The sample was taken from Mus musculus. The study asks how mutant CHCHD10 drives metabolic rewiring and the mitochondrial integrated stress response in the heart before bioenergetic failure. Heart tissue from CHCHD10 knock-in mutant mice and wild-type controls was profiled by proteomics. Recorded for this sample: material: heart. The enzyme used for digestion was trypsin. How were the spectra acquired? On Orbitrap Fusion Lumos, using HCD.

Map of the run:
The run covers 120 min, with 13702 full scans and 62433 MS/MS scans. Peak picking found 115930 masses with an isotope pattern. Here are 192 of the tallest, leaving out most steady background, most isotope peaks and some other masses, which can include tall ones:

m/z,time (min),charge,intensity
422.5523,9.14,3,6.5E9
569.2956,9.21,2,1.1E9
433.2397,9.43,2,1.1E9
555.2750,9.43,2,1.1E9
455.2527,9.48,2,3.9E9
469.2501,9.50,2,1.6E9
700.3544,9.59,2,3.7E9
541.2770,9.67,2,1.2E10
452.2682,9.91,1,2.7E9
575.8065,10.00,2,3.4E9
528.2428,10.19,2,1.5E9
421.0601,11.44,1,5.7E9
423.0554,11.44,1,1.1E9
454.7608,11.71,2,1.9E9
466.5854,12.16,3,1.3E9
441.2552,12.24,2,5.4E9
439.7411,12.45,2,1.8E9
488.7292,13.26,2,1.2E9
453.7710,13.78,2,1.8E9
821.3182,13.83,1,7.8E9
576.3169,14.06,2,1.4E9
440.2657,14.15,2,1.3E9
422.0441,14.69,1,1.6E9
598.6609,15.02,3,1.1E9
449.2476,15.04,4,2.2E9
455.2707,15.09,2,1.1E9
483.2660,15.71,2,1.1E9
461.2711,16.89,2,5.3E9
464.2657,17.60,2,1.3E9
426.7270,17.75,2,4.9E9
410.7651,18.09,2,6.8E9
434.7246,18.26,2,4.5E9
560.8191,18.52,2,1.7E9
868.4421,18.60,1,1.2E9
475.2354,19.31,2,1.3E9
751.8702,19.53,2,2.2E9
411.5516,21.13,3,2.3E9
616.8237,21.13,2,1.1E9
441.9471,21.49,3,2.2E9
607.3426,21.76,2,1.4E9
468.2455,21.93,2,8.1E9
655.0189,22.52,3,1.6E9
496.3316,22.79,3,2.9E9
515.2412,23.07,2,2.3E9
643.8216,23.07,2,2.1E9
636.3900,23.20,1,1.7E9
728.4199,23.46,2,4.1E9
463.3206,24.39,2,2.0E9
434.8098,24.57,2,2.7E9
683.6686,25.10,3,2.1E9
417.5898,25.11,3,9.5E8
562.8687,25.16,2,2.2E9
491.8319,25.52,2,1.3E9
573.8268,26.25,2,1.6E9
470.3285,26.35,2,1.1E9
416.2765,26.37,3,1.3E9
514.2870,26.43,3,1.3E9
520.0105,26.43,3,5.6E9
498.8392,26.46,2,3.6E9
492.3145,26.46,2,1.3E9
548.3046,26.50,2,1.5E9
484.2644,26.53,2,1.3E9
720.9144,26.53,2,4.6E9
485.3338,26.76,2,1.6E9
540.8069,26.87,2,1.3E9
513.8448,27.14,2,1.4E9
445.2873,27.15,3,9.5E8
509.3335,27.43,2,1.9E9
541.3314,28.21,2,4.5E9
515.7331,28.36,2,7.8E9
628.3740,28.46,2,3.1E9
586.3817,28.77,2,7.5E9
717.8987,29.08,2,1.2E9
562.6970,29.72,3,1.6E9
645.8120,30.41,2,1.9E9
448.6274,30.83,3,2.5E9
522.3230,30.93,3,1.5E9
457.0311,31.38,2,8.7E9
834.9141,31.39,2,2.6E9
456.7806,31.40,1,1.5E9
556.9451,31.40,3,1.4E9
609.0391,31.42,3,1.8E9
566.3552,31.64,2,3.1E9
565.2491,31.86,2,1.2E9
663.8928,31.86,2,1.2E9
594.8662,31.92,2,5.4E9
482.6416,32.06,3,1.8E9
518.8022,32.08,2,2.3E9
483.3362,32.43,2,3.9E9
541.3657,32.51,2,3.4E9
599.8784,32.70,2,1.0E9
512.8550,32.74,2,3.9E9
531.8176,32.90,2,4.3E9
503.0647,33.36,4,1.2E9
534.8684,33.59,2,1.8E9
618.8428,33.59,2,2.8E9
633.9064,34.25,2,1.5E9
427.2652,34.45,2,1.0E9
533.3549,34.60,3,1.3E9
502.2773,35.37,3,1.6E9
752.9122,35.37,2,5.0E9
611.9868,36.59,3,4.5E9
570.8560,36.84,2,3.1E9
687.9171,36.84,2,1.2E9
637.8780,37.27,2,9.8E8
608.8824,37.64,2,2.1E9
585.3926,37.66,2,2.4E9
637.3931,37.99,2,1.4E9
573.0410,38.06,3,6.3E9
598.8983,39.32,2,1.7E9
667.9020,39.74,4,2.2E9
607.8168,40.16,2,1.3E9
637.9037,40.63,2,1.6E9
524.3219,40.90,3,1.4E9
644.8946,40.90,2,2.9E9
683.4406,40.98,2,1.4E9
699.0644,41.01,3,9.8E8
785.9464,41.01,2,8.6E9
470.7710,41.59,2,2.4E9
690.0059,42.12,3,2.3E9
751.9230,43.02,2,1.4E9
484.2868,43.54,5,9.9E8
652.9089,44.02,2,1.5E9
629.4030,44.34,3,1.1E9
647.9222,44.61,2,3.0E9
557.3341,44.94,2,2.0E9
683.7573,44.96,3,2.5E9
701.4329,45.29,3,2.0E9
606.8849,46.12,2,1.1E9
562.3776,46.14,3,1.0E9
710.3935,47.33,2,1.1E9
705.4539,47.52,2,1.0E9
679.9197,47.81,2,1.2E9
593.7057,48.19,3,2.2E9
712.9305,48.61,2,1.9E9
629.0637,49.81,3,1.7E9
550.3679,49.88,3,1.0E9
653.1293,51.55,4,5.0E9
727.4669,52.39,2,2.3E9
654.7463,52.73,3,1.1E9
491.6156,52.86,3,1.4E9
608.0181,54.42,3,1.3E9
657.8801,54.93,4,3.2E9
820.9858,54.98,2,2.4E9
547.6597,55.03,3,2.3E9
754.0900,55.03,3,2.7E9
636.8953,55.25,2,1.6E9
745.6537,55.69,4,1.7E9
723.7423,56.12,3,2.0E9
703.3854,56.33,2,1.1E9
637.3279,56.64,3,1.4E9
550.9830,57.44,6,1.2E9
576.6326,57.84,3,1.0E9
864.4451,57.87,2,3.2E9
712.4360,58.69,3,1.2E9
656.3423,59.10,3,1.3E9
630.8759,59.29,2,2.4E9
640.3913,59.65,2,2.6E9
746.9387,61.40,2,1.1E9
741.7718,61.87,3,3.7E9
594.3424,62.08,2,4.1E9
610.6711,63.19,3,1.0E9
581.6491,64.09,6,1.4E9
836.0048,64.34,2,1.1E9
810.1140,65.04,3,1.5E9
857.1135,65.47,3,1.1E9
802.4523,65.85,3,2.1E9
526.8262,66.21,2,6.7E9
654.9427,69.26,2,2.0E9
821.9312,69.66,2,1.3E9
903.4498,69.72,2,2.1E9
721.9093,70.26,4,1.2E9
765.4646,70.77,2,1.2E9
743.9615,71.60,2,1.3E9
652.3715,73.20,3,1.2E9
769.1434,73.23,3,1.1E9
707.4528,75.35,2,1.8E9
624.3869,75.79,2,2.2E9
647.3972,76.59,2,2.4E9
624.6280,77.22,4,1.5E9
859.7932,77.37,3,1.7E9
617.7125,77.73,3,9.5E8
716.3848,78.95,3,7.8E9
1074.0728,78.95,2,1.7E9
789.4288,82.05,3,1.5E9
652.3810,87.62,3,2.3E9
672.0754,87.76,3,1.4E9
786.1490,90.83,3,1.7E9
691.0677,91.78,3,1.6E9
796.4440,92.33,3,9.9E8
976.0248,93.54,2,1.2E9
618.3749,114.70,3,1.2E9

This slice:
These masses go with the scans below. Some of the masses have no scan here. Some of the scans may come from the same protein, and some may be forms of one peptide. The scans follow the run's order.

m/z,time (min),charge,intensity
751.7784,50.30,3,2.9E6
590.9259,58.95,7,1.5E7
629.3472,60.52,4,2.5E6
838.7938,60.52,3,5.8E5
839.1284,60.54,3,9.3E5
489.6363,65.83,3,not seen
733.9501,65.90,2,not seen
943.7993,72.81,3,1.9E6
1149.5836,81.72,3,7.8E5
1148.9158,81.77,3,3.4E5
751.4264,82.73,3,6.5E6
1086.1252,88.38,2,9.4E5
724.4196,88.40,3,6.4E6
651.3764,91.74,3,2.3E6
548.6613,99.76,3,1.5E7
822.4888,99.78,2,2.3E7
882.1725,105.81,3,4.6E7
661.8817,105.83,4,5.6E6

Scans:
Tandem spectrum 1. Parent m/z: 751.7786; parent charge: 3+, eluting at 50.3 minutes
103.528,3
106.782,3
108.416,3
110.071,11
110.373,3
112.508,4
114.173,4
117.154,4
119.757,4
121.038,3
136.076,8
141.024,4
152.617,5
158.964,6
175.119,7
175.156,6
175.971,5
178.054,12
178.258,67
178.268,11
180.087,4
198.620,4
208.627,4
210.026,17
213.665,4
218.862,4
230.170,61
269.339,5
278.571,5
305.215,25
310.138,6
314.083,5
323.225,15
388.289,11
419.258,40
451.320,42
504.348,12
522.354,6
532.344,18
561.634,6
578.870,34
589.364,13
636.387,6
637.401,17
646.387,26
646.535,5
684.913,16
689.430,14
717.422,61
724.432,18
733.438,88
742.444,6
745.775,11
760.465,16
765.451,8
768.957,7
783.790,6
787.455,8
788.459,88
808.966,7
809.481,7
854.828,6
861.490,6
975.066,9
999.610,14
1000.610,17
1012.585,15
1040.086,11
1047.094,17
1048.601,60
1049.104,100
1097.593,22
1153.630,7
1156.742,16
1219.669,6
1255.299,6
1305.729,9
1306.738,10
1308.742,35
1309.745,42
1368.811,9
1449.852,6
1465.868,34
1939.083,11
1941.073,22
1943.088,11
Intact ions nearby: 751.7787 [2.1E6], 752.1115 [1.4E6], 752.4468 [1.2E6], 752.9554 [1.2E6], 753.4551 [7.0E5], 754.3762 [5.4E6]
Matched peaks:
m/z 451.320: y1 +K[TMTpro]
m/z 637.401: y2 +W
m/z 724.432: y3 +S
m/z 1156.742: y4 +K[TMTpro]
m/z 578.870: y4++
m/z 636.387: y5++ +D
m/z 1368.811: y6 +P
m/z 684.913: y6++
m/z 1465.868: y7 +P
m/z 733.438: y7++
m/z 768.957: y8++ +A
m/z 861.490: y11++ +GGA
m/z 419.258: b1 +[TMTpro]-N
m/z 532.344: b2 +L
m/z 589.364: b3 +G
m/z 646.387: b4 +G
m/z 717.422: b5 +A
m/z 788.459: b6 +A
m/z 1097.593: b9 +PPD
m/z 765.451: b10++ +K[TMTpro]
m/z 808.966: b11++ +S
m/z 504.348: a2
m/z 689.430: a5
m/z 760.465: a6
m/z 745.775: precursor-H2O+++
m/z 310.138: int. PPD
m/z 742.444: int. PPDK[TMTpro]
m/z 305.215: cleaved tag
Assignment: [TMTpro]-NLGGAAPPDK[TMTpro]SWK[TMTpro]
Confidence: 0.99
Alternative assignments: nothing close

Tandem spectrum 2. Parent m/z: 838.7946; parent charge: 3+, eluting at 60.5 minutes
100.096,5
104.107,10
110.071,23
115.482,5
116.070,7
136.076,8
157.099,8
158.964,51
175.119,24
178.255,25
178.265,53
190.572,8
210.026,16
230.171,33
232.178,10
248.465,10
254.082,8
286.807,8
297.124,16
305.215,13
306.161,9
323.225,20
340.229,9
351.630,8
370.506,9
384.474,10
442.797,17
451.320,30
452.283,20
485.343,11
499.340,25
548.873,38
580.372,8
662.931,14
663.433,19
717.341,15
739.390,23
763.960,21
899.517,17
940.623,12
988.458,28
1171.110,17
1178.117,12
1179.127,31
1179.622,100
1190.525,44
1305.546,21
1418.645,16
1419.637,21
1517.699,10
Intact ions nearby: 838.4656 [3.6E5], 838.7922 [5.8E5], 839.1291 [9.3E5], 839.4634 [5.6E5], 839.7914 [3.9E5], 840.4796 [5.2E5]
Matched peaks:
m/z 175.119: y1 +R
m/z 717.341: y6
m/z 988.458: y9 +AAE
m/z 1190.525: y11 +SD
m/z 1305.546: y12 +D
m/z 1418.645: y13 +L
m/z 1517.699: y14 +V
m/z 452.283: b1 +[TMTpro]-F
m/z 442.797: b2++ +K[TMTpro]
m/z 499.340: b3++ +I
m/z 548.873: b4++ +V
m/z 662.931: b6++ +LD
m/z 763.960: b8++ +SD
m/z 899.517: b11++ +AAE
m/z 110.071: imm. H
m/z 136.076: imm. Y
m/z 305.215: cleaved tag
m/z 663.433: b6++ 13C
m/z 1419.637: y13 13C
Assignment: [TMTpro]-FK[TMTpro]IVLDSDAAEYGGHQR
Confidence: 0.99
Alternative assignments: nothing close

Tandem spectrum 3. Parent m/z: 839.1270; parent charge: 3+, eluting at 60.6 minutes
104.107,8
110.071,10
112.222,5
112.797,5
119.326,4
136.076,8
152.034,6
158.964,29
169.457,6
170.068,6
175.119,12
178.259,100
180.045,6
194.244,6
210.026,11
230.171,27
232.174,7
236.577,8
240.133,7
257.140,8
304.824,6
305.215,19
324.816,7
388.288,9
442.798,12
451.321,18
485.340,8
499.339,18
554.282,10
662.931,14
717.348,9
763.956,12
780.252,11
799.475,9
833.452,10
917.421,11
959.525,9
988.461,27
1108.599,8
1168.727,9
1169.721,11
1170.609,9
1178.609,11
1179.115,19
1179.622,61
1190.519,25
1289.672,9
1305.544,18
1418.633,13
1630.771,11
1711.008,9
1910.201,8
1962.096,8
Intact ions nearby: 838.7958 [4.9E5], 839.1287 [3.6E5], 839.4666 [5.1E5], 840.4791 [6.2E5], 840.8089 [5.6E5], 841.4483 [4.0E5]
Matched peaks:
m/z 175.119: y1 +R
m/z 554.282: y5
m/z 717.348: y6 +Y
m/z 917.421: y8 +AE
m/z 988.461: y9 +A
m/z 1190.519: y11 +SD
m/z 1305.544: y12 +D
m/z 1418.633: y13 +L
m/z 1630.771: y15 +IV
m/z 442.798: b2++ +[TMTpro]-FK[TMTpro]
m/z 499.339: b3++ +I
m/z 662.931: b6++ +VLD
m/z 763.956: b8++ +SD
m/z 799.475: b9++ +A
m/z 110.071: imm. H
m/z 136.076: imm. Y
m/z 305.215: cleaved tag
Assignment: [TMTpro]-FK[TMTpro]IVLDSDAAEYGGHQR picked at isotope +1
Confidence: 0.99
Alternative assignments: nothing close

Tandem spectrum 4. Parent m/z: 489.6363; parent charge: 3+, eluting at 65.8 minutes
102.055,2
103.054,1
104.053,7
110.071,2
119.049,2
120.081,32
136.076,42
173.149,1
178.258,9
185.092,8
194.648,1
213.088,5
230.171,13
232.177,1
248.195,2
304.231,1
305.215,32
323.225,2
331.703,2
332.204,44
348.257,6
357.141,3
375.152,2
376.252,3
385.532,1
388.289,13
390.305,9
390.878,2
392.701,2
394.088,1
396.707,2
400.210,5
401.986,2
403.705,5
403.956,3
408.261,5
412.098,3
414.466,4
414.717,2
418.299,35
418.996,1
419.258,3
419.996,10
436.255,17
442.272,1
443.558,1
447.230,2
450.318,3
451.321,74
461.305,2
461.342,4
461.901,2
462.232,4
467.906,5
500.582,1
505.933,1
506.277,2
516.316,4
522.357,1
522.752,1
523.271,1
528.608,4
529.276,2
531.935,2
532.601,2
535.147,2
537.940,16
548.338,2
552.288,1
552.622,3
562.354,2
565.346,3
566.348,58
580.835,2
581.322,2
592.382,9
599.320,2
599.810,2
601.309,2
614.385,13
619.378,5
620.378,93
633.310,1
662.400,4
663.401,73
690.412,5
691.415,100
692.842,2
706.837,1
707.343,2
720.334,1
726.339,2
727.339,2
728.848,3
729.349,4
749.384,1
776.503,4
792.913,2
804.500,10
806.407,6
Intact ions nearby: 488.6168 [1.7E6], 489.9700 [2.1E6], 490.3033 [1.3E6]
Matched peaks:
m/z 451.321: y1 +K[TMTpro]
m/z 566.348: y2 +D
m/z 663.401: y3 +P
m/z 332.204: y3++
m/z 418.299: b1 +[TMTpro]-L
m/z 620.378: b3 +AM
m/z 691.415: b4 +A
m/z 804.500: b5 +I
m/z 548.338: y2-H2O
m/z 390.305: a1
m/z 461.342: a2
m/z 592.382: a3
m/z 776.503: a5
m/z 185.092: int. PD-CO
m/z 213.088: int. PD
m/z 104.053: imm. M
m/z 305.215: cleaved tag
Assignment: [TMTpro]-LAMAIPDK[TMTpro]
Confidence: 0.98
Alternative assignments: nothing close

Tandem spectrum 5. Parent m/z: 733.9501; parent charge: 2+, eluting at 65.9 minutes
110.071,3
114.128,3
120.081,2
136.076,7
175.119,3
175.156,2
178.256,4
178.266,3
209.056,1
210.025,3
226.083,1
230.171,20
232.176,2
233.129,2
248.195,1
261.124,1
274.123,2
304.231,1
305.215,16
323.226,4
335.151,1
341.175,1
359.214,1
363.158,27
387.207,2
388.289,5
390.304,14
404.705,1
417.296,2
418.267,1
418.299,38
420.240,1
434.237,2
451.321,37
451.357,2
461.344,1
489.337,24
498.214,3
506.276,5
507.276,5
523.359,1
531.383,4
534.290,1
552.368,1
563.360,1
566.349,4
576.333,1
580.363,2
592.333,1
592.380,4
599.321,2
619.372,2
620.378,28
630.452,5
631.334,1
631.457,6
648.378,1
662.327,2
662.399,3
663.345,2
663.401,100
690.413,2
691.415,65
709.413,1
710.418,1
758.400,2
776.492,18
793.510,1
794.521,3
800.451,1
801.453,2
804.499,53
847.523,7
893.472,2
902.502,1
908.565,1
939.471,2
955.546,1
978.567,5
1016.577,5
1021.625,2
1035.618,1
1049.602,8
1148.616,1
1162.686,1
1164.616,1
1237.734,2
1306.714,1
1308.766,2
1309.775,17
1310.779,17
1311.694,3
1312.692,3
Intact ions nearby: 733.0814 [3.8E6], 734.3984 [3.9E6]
Same neutral mass as scan 4, in a different charge state and at about the same time. Shared peaks include that scan's b1, b3, b4, b5, y1, y2 and y3.
Matched peaks:
m/z 451.321: y1 +K[TMTpro]
m/z 566.349: y2 +D
m/z 663.401: y3 +P
m/z 776.492: y4 +I
m/z 847.523: y5 +A
m/z 978.567: y6 +M
m/z 1049.602: y7 +A
m/z 418.299: b1 +[TMTpro]-L
m/z 489.337: b2 +A
m/z 620.378: b3 +M
m/z 691.415: b4 +A
m/z 804.499: b5 +I
m/z 1016.577: b7 +PD
m/z 390.304: a1
m/z 461.344: a2
m/z 592.380: a3
m/z 274.123: int. AMA
m/z 387.207: int. AMAI
m/z 305.215: cleaved tag
Assignment: [TMTpro]-LAMAIPDK[TMTpro]
Confidence: 0.99
Alternative assignments: nothing close

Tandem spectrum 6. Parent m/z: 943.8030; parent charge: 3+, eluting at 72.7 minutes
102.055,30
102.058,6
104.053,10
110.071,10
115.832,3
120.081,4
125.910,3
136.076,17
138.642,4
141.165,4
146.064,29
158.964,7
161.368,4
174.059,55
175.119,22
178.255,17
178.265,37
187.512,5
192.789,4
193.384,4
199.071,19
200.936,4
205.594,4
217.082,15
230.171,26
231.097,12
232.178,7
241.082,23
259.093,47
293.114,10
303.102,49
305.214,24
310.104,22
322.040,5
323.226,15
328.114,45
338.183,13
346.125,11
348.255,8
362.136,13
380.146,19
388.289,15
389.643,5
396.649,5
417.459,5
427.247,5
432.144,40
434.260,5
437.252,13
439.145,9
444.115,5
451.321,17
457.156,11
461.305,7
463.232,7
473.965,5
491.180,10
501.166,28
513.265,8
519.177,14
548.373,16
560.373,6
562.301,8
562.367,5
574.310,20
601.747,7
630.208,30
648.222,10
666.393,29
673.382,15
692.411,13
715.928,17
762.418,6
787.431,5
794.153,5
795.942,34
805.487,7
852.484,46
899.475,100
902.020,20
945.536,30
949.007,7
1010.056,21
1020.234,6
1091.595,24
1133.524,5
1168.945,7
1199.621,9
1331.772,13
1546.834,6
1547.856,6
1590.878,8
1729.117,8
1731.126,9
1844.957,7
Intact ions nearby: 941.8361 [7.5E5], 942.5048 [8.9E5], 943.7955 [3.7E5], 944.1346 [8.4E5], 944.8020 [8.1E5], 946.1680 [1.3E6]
Matched peaks:
m/z 175.119: y1 +R
m/z 338.183: y2 +Y
m/z 437.252: y3 +V
m/z 574.310: y4 +H
m/z 673.382: y5 +V
m/z 899.475: y7 +PE
m/z 1331.772: y8 +K[TMTpro]
m/z 666.393: y8++
m/z 715.928: y9++ +V
m/z 1590.878: y10 +C[Carbamidomethyl]
m/z 795.942: y10++
m/z 852.484: y11++ +L
m/z 902.020: y12++ +V
m/z 945.536: y13++ +S
m/z 1010.056: y14++ +E
m/z 1091.595: y15++ +Y
m/z 1199.621: y17++ +SE
m/z 174.059: b1 +[Acetyl]-M
m/z 303.102: b2 +E
m/z 432.144: b3 +E
m/z 519.177: b4 +S
m/z 648.222: b5 +E
m/z 787.431: y10-NH3++
m/z 501.166: b4-H2O
m/z 630.208: b5-H2O
m/z 146.064: a1
m/z 491.180: a4
m/z 199.071: int. ES-H2O
m/z 217.082: int. ES
m/z 231.097: int. EE-CO
m/z 241.082: int. EE-H2O
m/z 259.093: int. EE
m/z 293.114: int. EY
m/z 328.114: int. EES-H2O
m/z 346.125: int. EES
m/z 362.136: int. SEY-H2O
m/z 380.146: int. SEY
m/z 463.232: int. PEVH
m/z 562.301: int. PEVHV
m/z 692.411: int. C[Carbamidomethyl]VK[TMTpro]
m/z 102.055: imm. E
m/z 104.053: imm. M
m/z 110.071: imm. H
m/z 136.076: imm. Y
m/z 305.214: cleaved tag
Assignment: [Acetyl]-MEESEYESVLC[Carbamidomethyl]VK[TMTpro]PEVHVYR
Confidence: 0.99
Alternative assignments: nothing close

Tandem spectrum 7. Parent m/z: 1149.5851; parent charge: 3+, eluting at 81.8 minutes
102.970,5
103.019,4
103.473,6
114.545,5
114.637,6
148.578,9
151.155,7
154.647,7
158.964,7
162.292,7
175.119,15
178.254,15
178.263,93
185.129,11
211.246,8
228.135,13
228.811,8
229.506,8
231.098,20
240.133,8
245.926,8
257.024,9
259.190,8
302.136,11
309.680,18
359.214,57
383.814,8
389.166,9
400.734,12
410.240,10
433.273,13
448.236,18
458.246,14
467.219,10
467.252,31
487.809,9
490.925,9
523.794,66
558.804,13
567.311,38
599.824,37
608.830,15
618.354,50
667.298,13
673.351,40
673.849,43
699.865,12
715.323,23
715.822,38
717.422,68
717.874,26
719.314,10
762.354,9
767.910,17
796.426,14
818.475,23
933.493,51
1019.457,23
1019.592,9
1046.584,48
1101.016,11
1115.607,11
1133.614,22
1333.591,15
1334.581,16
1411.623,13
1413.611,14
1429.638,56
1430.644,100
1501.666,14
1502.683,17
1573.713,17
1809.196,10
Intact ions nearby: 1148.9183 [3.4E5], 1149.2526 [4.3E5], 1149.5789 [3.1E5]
Matched peaks:
m/z 175.119: y1 +R
m/z 448.236: y3 +LC[Carbamidomethyl]
m/z 762.354: y6 +NAE
m/z 1019.457: y9 +GEA
m/z 1429.638: y13
m/z 715.323: y13++
m/z 433.273: b1 +[TMTpro]-Q
m/z 618.354: b3 +NA
m/z 717.422: b4 +V
m/z 818.475: b5 +T
m/z 933.493: b6 +D
m/z 1046.584: b7 +L
m/z 1133.614: b8 +S
m/z 1411.623: y13-H2O
m/z 1115.607: b8-H2O
m/z 228.135: int. AVG
m/z 240.133: int. AAP
m/z 302.136: int. TEA
m/z 389.166: int. STEA
m/z 715.822: y13++ 13C
m/z 1430.644: y13 13C
Assignment: [TMTpro]-QNAVTDLSTEAVGVAIAAPPSEGEANAELC[Carbamidomethyl]R picked at isotope +2
Confidence: 0.90
Alternative assignments: nothing close

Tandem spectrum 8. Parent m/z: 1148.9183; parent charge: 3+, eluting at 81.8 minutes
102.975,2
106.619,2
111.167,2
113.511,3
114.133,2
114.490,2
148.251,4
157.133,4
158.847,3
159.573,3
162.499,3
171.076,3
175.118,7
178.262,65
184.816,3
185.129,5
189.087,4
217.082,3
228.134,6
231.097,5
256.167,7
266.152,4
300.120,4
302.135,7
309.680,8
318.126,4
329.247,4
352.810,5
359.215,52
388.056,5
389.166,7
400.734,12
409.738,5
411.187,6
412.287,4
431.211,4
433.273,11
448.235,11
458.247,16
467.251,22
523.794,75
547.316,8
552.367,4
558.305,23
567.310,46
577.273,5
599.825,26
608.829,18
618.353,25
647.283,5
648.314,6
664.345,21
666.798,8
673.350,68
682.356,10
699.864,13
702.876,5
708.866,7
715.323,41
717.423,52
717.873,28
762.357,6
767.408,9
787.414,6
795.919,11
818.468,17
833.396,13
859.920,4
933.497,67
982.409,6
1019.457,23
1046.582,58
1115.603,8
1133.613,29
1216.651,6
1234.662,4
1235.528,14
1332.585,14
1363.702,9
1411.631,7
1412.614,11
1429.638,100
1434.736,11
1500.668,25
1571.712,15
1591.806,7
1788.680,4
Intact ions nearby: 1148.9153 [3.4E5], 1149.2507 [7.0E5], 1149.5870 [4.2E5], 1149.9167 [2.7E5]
Matched peaks:
m/z 175.118: y1 +R
m/z 448.235: y3 +LC[Carbamidomethyl]
m/z 577.273: y4 +E
m/z 648.314: y5 +A
m/z 762.357: y6 +N
m/z 833.396: y7 +A
m/z 1019.457: y9 +GE
m/z 1235.528: y11 +SE
m/z 1332.585: y12 +P
m/z 666.798: y12++
m/z 1429.638: y13 +P
m/z 715.323: y13++
m/z 1500.668: y14 +A
m/z 1571.712: y15 +A
m/z 433.273: b1 +[TMTpro]-Q
m/z 547.316: b2 +N
m/z 618.353: b3 +A
m/z 717.423: b4 +V
m/z 818.468: b5 +T
m/z 933.497: b6 +D
m/z 1046.582: b7 +L
m/z 1133.613: b8 +S
m/z 1234.662: b9 +T
m/z 1363.702: b10 +E
m/z 1434.736: b11 +A
m/z 318.126: y2-NH3
m/z 431.211: y3-NH3
m/z 1411.631: y13-H2O
m/z 1412.614: y13-NH3
m/z 1115.603: b8-H2O
m/z 1216.651: b9-H2O
m/z 157.133: int. AI-CO
m/z 171.076: int. ST-H2O
m/z 185.129: int. AI
m/z 189.087: int. ST
m/z 217.082: int. TD
m/z 228.134: int. AVG
m/z 231.097: int. TE
m/z 256.167: int. VGV
m/z 266.152: int. APP
m/z 302.135: int. TEA
m/z 389.166: int. STEA
m/z 411.187: int. PPSE
Assignment: [TMTpro]-QNAVTDLSTEAVGVAIAAPPSEGEANAELC[Carbamidomethyl]R
Confidence: 0.99
Alternative assignments: nothing close

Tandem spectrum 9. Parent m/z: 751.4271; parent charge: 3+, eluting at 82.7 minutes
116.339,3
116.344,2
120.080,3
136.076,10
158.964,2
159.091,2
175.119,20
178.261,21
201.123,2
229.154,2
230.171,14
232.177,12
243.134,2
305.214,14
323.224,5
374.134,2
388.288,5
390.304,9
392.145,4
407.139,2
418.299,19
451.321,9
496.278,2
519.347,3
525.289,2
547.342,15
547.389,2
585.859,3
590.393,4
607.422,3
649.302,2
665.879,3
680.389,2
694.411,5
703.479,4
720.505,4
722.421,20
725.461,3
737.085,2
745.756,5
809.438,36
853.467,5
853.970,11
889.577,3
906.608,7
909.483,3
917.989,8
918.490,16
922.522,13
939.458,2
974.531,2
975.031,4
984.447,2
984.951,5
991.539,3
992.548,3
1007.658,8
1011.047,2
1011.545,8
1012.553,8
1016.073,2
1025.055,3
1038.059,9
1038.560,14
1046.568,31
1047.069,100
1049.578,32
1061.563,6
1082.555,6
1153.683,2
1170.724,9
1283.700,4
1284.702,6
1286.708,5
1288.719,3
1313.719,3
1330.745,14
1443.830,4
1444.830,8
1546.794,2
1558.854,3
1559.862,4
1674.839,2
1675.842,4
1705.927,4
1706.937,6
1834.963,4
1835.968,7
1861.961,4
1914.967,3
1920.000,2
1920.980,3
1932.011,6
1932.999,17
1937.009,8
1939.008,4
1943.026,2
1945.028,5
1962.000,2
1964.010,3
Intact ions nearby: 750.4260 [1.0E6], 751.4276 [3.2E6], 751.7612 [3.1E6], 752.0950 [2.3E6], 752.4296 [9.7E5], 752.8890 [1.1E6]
Matched peaks:
m/z 175.119: y1 +R
m/z 607.422: y2 +K[TMTpro]
m/z 720.505: y3 +L
m/z 906.608: y5 +SV
m/z 1007.658: y6 +T
m/z 1170.724: y7 +Y
m/z 585.859: y7++
m/z 1330.745: y8 +C[Carbamidomethyl]
m/z 665.879: y8++
m/z 1443.830: y9 +I
m/z 722.421: y9++
m/z 1558.854: y10 +D
m/z 1705.927: y11 +F
m/z 853.467: y11++
m/z 1834.963: y12 +E
m/z 917.989: y12++
m/z 418.299: b1 +[TMTpro]-I
m/z 547.342: b2 +E
m/z 694.411: b3 +F
m/z 809.438: b4 +D
m/z 922.522: b5 +I
m/z 1082.555: b6 +C[Carbamidomethyl]
m/z 590.393: y2-NH3
m/z 703.479: y3-NH3
m/z 889.577: y5-NH3
m/z 1153.683: y7-NH3
m/z 1313.719: y8-NH3
m/z 909.483: y12-NH3++
m/z 390.304: a1
m/z 519.347: a2
m/z 745.756: precursor-NH3+++
m/z 374.134: int. EFD-H2O
m/z 392.145: int. EFD
m/z 120.080: imm. F
m/z 136.076: imm. Y
m/z 305.214: cleaved tag
m/z 853.970: y11++ 13C
m/z 918.490: y12++ 13C
m/z 1559.862: y10 13C
m/z 1706.937: y11 13C
m/z 1835.968: y12 13C
Assignment: [TMTpro]-IEFDIC[Carbamidomethyl]YTSVLK[TMTpro]R
Confidence: 0.99
Alternative assignments: nothing close

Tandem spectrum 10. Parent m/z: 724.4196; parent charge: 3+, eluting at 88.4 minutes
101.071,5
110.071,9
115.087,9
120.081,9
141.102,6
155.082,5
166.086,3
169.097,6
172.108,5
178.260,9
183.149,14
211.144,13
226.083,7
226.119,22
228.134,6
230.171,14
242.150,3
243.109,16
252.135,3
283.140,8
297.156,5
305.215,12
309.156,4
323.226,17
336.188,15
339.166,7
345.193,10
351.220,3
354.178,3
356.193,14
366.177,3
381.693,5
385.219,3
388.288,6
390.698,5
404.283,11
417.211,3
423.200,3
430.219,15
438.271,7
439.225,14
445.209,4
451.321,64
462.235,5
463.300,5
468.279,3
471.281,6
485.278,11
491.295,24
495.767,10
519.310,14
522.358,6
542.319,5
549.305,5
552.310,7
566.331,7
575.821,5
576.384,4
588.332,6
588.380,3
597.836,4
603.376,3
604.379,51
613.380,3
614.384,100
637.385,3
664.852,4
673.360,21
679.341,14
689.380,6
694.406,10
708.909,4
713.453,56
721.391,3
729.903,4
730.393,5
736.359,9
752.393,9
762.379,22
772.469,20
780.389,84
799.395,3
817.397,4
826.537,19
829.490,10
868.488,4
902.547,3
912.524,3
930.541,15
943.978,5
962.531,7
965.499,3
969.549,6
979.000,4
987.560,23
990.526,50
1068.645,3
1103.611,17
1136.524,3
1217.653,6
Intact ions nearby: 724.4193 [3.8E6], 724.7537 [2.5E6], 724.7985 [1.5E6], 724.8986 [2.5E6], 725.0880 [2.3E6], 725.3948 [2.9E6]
Matched peaks:
m/z 451.321: y1 +K[TMTpro]
m/z 614.384: y2 +Y
m/z 713.453: y3 +V
m/z 826.537: y4 +L
m/z 1068.645: y6 +NQ
m/z 404.283: b1 +[TMTpro]-V
m/z 519.310: b2 +D
m/z 679.341: b3 +C[Carbamidomethyl]
m/z 780.389: b4 +T
m/z 990.526: b6 +PL
m/z 1103.611: b7 +L
m/z 1217.653: b8 +N
m/z 762.379: b4-H2O
m/z 752.393: a4
m/z 962.531: a6
m/z 356.193: int. LNQ
m/z 438.271: int. PLLN
m/z 566.331: int. PLLNQ
m/z 101.071: imm. Q
m/z 305.215: cleaved tag
Assignment: [TMTpro]-VDC[Carbamidomethyl]TPLLNQLVYK[TMTpro]
Confidence: 0.99
Alternative assignments: nothing close

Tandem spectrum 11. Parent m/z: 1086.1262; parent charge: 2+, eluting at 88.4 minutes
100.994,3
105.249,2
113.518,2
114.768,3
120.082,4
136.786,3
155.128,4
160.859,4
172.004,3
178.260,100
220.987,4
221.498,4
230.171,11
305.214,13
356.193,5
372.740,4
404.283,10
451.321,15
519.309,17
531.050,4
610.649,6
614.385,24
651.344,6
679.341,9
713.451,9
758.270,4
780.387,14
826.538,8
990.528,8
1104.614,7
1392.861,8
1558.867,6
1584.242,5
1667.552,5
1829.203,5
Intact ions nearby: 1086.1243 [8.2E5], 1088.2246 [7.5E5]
The same neutral mass as scan 10, at another charge and at about the same time. The peaks in common include that scan's b2, b3, b4, b6, y1, y2, y3 and y4.
Matched peaks:
m/z 451.321: y1 +K[TMTpro]
m/z 614.385: y2 +Y
m/z 713.451: y3 +V
m/z 826.538: y4 +L
m/z 404.283: b1 +[TMTpro]-V
m/z 519.309: b2 +D
m/z 679.341: b3 +C[Carbamidomethyl]
m/z 780.387: b4 +T
m/z 990.528: b6 +PL
m/z 651.344: a3
m/z 356.193: int. LNQ
m/z 305.214: cleaved tag
Assignment: [TMTpro]-VDC[Carbamidomethyl]TPLLNQLVYK[TMTpro]
Confidence: 0.99
Alternative assignments: nothing close

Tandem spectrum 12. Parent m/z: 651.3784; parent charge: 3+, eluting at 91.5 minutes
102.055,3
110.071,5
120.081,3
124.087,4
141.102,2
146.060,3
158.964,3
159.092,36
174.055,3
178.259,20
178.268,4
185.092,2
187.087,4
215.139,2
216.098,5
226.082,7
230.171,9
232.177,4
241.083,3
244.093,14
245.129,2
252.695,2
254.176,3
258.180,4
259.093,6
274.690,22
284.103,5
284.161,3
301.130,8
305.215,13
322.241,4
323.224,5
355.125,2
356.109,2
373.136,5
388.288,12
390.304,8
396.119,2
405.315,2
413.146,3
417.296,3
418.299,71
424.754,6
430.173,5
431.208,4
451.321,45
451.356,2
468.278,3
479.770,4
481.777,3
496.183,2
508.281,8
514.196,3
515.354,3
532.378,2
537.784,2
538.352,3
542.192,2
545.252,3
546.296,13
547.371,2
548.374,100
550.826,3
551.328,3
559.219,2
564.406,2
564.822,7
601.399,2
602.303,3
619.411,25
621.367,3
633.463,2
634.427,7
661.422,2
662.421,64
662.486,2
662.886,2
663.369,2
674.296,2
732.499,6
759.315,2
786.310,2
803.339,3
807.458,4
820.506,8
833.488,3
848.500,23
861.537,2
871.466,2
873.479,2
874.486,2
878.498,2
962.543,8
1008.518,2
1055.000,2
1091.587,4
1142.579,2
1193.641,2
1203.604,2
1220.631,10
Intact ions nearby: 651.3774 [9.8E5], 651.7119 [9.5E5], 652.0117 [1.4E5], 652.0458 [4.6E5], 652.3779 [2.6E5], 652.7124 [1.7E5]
Matched peaks:
m/z 451.321: y1 +K[TMTpro]
m/z 548.374: y2 +P
m/z 274.690: y2++
m/z 619.411: y3 +A
m/z 732.499: y4 +I
m/z 861.537: y5 +E
m/z 418.299: b1 +[TMTpro]-L
m/z 515.354: b2 +P
m/z 662.421: b3 +F
m/z 848.500: b4 +W
m/z 962.543: b5 +N
m/z 1091.587: b6 +E
m/z 1220.631: b7 +E
m/z 601.399: y3-H2O
m/z 1203.604: b7-NH3
m/z 390.304: a1
m/z 634.427: a3
m/z 820.506: a4
m/z 216.098: int. NE-CO
m/z 226.082: int. NE-H2O
m/z 241.083: int. EE-H2O
m/z 244.093: int. NE
m/z 245.129: int. PF
m/z 259.093: int. EE
m/z 301.130: int. WN
m/z 355.125: int. NEE-H2O
m/z 373.136: int. NEE
m/z 430.173: int. WNE
m/z 431.208: int. PFW
m/z 545.252: int. PFWN
m/z 559.219: int. WNEE
m/z 674.296: int. PFWNE
m/z 803.339: int. PFWNEE
m/z 102.055: imm. E
m/z 120.081: imm. F
m/z 159.092: imm. W
m/z 305.215: cleaved tag
Assignment: [TMTpro]-LPFWNEEIAPK[TMTpro]
Confidence: 0.99
Alternative assignments: nothing close

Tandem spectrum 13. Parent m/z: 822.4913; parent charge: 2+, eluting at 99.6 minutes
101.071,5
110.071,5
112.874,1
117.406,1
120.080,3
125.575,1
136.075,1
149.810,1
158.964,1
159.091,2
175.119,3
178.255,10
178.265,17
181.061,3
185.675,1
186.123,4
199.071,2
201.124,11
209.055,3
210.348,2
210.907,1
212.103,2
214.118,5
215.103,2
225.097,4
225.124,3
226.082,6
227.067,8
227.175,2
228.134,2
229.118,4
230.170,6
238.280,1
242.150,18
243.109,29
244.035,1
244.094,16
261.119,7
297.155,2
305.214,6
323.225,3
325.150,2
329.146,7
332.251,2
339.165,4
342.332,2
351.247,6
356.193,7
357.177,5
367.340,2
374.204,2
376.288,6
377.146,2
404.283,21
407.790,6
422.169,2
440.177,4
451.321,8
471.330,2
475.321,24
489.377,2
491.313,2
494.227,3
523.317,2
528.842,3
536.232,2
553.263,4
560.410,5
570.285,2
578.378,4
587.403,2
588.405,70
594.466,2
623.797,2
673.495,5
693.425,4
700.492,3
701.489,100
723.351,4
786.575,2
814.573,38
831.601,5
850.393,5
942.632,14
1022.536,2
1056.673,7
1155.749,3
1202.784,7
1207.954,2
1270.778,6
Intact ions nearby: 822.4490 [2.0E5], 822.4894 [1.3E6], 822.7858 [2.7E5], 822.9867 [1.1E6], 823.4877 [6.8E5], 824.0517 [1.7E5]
Matched peaks:
m/z 261.119: y2 +QN
m/z 374.204: y3 +L
m/z 404.283: b1 +[TMTpro]-V
m/z 475.321: b2 +A
m/z 588.405: b3 +L
m/z 701.489: b4 +I
m/z 814.573: b5 +L
m/z 942.632: b6 +Q
m/z 1056.673: b7 +N
m/z 1155.749: b8 +V
m/z 1270.778: b9 +D
m/z 243.109: y2-H2O
m/z 244.094: y2-NH3
m/z 356.193: y3-H2O
m/z 357.177: y3-NH3
m/z 570.285: y5-H2O
m/z 376.288: a1
m/z 560.410: a3
m/z 673.495: a4
m/z 786.575: a5
m/z 186.123: int. NV-CO
m/z 201.124: int. DL-CO
m/z 214.118: int. NV
m/z 215.103: int. VD
m/z 227.175: int. LI
m/z 229.118: int. DL
m/z 242.150: int. LQ
m/z 329.146: int. NVD
m/z 101.071: imm. Q
m/z 305.214: cleaved tag
Assignment: [TMTpro]-VALILQNVDLQN
Confidence: 0.99
Alternative assignments: nothing close

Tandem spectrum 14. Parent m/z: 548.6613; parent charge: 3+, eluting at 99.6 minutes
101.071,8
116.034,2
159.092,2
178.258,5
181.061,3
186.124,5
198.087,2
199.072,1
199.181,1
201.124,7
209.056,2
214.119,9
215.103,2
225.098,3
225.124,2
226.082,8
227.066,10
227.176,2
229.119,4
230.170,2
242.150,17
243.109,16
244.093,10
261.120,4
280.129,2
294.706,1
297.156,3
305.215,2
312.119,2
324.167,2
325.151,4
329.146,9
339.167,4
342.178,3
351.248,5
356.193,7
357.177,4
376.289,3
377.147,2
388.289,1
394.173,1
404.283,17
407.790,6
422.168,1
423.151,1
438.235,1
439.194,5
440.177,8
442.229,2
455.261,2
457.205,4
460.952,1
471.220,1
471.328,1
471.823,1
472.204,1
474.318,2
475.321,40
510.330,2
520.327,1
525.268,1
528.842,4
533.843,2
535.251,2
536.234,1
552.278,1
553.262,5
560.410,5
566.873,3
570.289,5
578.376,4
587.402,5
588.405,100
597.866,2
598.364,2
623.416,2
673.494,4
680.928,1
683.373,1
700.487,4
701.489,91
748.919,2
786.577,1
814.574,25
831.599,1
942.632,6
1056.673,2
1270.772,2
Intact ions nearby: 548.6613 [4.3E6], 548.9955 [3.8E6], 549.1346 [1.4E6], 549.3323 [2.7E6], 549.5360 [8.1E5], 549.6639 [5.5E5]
The same neutral mass as scan 13, at another charge and at about the same time. Shared peaks include scan 13's b2, b3, b4, b5, b6, b7, b9 and y2.
Matched peaks:
m/z 261.120: y2 +QN
m/z 404.283: b1 +[TMTpro]-V
m/z 475.321: b2 +A
m/z 588.405: b3 +L
m/z 701.489: b4 +I
m/z 814.574: b5 +L
m/z 942.632: b6 +Q
m/z 1056.673: b7 +N
m/z 1270.772: b9 +VD
m/z 116.034: y1-NH3
m/z 243.109: y2-H2O
m/z 244.093: y2-NH3
m/z 356.193: y3-H2O
m/z 357.177: y3-NH3
m/z 471.220: y4-H2O
m/z 472.204: y4-NH3
m/z 570.289: y5-H2O
m/z 376.289: a1
m/z 560.410: a3
m/z 673.494: a4
m/z 786.577: a5
m/z 186.124: int. NV-CO
m/z 199.181: int. LI-CO
m/z 201.124: int. DL-CO
m/z 214.119: int. NV
m/z 215.103: int. VD
m/z 227.176: int. LI
m/z 229.119: int. DL
m/z 242.150: int. LQ
m/z 329.146: int. NVD
m/z 342.178: int. QNV
m/z 442.229: int. NVDL
m/z 455.261: int. LQNV
m/z 457.205: int. QNVD
m/z 101.071: imm. Q
m/z 305.215: cleaved tag
Assignment: [TMTpro]-VALILQNVDLQN
Confidence: 0.99
Alternative assignments: nothing close

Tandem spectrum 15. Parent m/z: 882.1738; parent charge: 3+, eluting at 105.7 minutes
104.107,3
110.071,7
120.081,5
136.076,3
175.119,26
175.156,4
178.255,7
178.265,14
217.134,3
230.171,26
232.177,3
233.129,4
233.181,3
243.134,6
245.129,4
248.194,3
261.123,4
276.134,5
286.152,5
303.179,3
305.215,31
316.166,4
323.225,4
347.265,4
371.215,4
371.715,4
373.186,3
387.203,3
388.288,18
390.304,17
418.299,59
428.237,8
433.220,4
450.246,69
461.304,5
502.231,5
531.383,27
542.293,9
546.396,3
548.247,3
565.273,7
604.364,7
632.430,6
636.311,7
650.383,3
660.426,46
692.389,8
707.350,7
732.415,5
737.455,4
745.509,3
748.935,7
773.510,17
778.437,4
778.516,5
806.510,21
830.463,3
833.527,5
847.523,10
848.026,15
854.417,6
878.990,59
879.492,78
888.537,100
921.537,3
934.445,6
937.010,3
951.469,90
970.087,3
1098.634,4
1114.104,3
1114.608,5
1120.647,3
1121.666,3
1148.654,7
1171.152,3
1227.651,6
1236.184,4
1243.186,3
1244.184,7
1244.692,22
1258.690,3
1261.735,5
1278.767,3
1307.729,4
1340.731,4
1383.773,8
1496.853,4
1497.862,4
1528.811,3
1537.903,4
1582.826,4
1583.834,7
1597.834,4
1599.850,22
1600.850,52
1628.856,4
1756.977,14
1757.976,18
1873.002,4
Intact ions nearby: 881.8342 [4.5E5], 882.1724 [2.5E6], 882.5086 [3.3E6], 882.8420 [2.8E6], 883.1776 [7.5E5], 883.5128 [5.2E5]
Matched peaks:
m/z 175.119: y1 +R
m/z 303.179: y2 +Q
m/z 450.246: y3 +F
m/z 565.273: y4 +D
m/z 636.311: y5 +A
m/z 707.350: y6 +A
m/z 854.417: y7 +F
m/z 951.469: y8 +P
m/z 1383.773: y9 +K[TMTpro]
m/z 692.389: y9++
m/z 1496.853: y10 +L
m/z 748.935: y10++
m/z 830.463: y11++ +Y
m/z 1756.977: y12 +P
m/z 878.990: y12++
m/z 1114.104: y16++
m/z 418.299: b1 +[TMTpro]-L
m/z 531.383: b2 +L
m/z 660.426: b3 +E
m/z 773.510: b4 +I
m/z 888.537: b5 +D
m/z 1148.654: b7 +PY
m/z 1261.735: b8 +L
m/z 847.523: b9++ +K[TMTpro]
m/z 286.152: y2-NH3
m/z 433.220: y3-NH3
m/z 548.247: y4-NH3
m/z 934.445: y8-NH3
m/z 390.304: a1
m/z 632.430: a3
m/z 217.134: int. PF-CO
m/z 233.129: int. PY-CO
m/z 243.134: int. LE
m/z 245.129: int. PF
m/z 261.123: int. PY
m/z 276.134: int. FQ
m/z 316.166: int. PFA
m/z 387.203: int. PFAA
m/z 502.231: int. PFAAD
m/z 546.396: int. LK[TMTpro]
m/z 806.510: int. PYLK[TMTpro]
m/z 120.081: imm. F
m/z 136.076: imm. Y
m/z 305.215: cleaved tag
m/z 848.026: b9++ 13C
m/z 879.492: y12++ 13C
m/z 1114.608: y16++ 13C
m/z 1497.862: y10 13C
m/z 1757.976: y12 13C
Assignment: [TMTpro]-LLEIDPYLK[TMTpro]PFAADFQR
Confidence: 0.99
Alternative assignments: nothing close

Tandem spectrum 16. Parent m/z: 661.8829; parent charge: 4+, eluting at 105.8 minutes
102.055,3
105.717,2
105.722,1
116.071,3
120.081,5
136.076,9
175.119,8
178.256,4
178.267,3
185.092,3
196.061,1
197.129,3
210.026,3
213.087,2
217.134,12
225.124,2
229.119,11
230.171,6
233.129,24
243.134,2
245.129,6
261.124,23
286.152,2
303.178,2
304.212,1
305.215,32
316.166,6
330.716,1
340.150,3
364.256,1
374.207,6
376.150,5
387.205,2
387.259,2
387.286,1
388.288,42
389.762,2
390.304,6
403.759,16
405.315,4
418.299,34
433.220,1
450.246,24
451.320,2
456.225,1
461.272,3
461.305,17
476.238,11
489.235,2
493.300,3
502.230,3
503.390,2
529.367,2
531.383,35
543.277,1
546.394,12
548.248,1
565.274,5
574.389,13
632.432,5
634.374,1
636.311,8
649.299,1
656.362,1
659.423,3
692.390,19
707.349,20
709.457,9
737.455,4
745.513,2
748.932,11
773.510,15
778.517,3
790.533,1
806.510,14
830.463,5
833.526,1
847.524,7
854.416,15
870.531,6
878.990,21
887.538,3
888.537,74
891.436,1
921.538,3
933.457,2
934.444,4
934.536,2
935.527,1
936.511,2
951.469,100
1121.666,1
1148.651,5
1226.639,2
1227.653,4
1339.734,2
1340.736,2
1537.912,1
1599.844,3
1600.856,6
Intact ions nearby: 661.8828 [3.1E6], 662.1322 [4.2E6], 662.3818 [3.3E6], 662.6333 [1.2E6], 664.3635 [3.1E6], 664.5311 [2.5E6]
Same neutral mass as scan 15, in a different charge state and at about the same time. Recurring here: scan 15's y5, y6, y7, y8, y9++, y10++, y11++ and y12++.
Matched peaks:
m/z 175.119: y1 +R
m/z 303.178: y2 +Q
m/z 450.246: y3 +F
m/z 565.274: y4 +D
m/z 636.311: y5 +A
m/z 707.349: y6 +A
m/z 854.416: y7 +F
m/z 951.469: y8 +P
m/z 476.238: y8++
m/z 692.390: y9++ +K[TMTpro]
m/z 748.932: y10++ +L
m/z 830.463: y11++ +Y
m/z 878.990: y12++ +P
m/z 936.511: y13++ +D
m/z 418.299: b1 +[TMTpro]-L
m/z 531.383: b2 +L
m/z 773.510: b4 +EI
m/z 888.537: b5 +D
m/z 1148.651: b7 +PY
m/z 847.524: b9++ +LK[TMTpro]
m/z 286.152: y2-NH3
m/z 433.220: y3-NH3
m/z 548.248: y4-NH3
m/z 933.457: y8-H2O
m/z 934.444: y8-NH3
m/z 870.531: b5-H2O
m/z 887.538: b10-NH3++
m/z 390.304: a1
m/z 503.390: a2
m/z 632.432: a3
m/z 745.513: a4
m/z 185.092: int. DP-CO
m/z 213.087: int. DP
m/z 217.134: int. PF-CO
m/z 225.124: int. LE-H2O
m/z 229.119: int. ID
m/z 233.129: int. PY-CO
m/z 243.134: int. LE
m/z 245.129: int. PF
m/z 261.124: int. PY
m/z 316.166: int. PFA
m/z 374.207: int. PYL
m/z 376.150: int. DPY
m/z 387.205: int. PFAA
m/z 489.235: int. IDPY
m/z 502.230: int. PFAAD
m/z 546.394: int. LK[TMTpro]
m/z 649.299: int. PFAADF
m/z 709.457: int. YLK[TMTpro]
m/z 806.510: int. PYLK[TMTpro]
m/z 102.055: imm. E
m/z 120.081: imm. F
m/z 136.076: imm. Y
m/z 305.215: cleaved tag
Assignment: [TMTpro]-LLEIDPYLK[TMTpro]PFAADFQR
Confidence: 0.99
Alternative assignments: nothing close

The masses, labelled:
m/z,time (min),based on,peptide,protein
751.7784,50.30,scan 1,[TMTpro]-NLGGAAPPDK[TMTpro]SWK[TMTpro],Naalad2
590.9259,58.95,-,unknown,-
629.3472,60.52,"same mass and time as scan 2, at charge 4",[TMTpro]-FK[TMTpro]IVLDSDAAEYGGHQR,Gbe1
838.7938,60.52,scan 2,[TMTpro]-FK[TMTpro]IVLDSDAAEYGGHQR,Gbe1
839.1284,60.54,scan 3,[TMTpro]-FK[TMTpro]IVLDSDAAEYGGHQR picked at isotope +1,Gbe1
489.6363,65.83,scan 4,[TMTpro]-LAMAIPDK[TMTpro],Gbe1
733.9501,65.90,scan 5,[TMTpro]-LAMAIPDK[TMTpro],Gbe1
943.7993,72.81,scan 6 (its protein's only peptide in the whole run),[Acetyl]-MEESEYESVLC[Carbamidomethyl]VK[TMTpro]PEVHVYR,Necap2 (rests on one peptide)
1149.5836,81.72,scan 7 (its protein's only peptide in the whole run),[TMTpro]-QNAVTDLSTEAVGVAIAAPPSEGEANAELC[Carbamidomethyl]R picked at isotope +2,UPF0235 protein C15orf40 homolog (Q9CRC3) (rests on one peptide)
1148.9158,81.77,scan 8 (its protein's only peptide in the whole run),[TMTpro]-QNAVTDLSTEAVGVAIAAPPSEGEANAELC[Carbamidomethyl]R,UPF0235 protein C15orf40 homolog (Q9CRC3) (rests on one peptide)
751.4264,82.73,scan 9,[TMTpro]-IEFDIC[Carbamidomethyl]YTSVLK[TMTpro]R,Pgam2
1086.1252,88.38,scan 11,[TMTpro]-VDC[Carbamidomethyl]TPLLNQLVYK[TMTpro],Naalad2
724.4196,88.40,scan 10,[TMTpro]-VDC[Carbamidomethyl]TPLLNQLVYK[TMTpro],Naalad2
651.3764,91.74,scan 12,[TMTpro]-LPFWNEEIAPK[TMTpro],Pgam2
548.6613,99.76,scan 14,[TMTpro]-VALILQNVDLQN,Gbe1
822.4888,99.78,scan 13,[TMTpro]-VALILQNVDLQN,Gbe1
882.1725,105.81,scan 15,[TMTpro]-LLEIDPYLK[TMTpro]PFAADFQR,Gbe1
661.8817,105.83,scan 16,[TMTpro]-LLEIDPYLK[TMTpro]PFAADFQR,Gbe1

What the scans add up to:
- Scans 1, 10 and 11: 2 peptides of N-acetylated-alpha-linked acidic dipeptidase 2 (Naalad2, Q9CZR2). These scans cover residues 298-310 and 454-466 of its 740 residues.
- Scans 2, 3, 4, 5, 13, 14, 15 and 16: 4 peptides of 1,4-alpha-glucan-branching enzyme (Gbe1, Q9D6Y9). These scans cover residues 31-47, 435-442, 646-662 and 691-702 of its 702 residues.
- Scans 9 and 12: 2 peptides of Phosphoglycerate mutase 2 (Pgam2, O70250). These scans cover residues 50-62 and 164-174 of its 253 residues.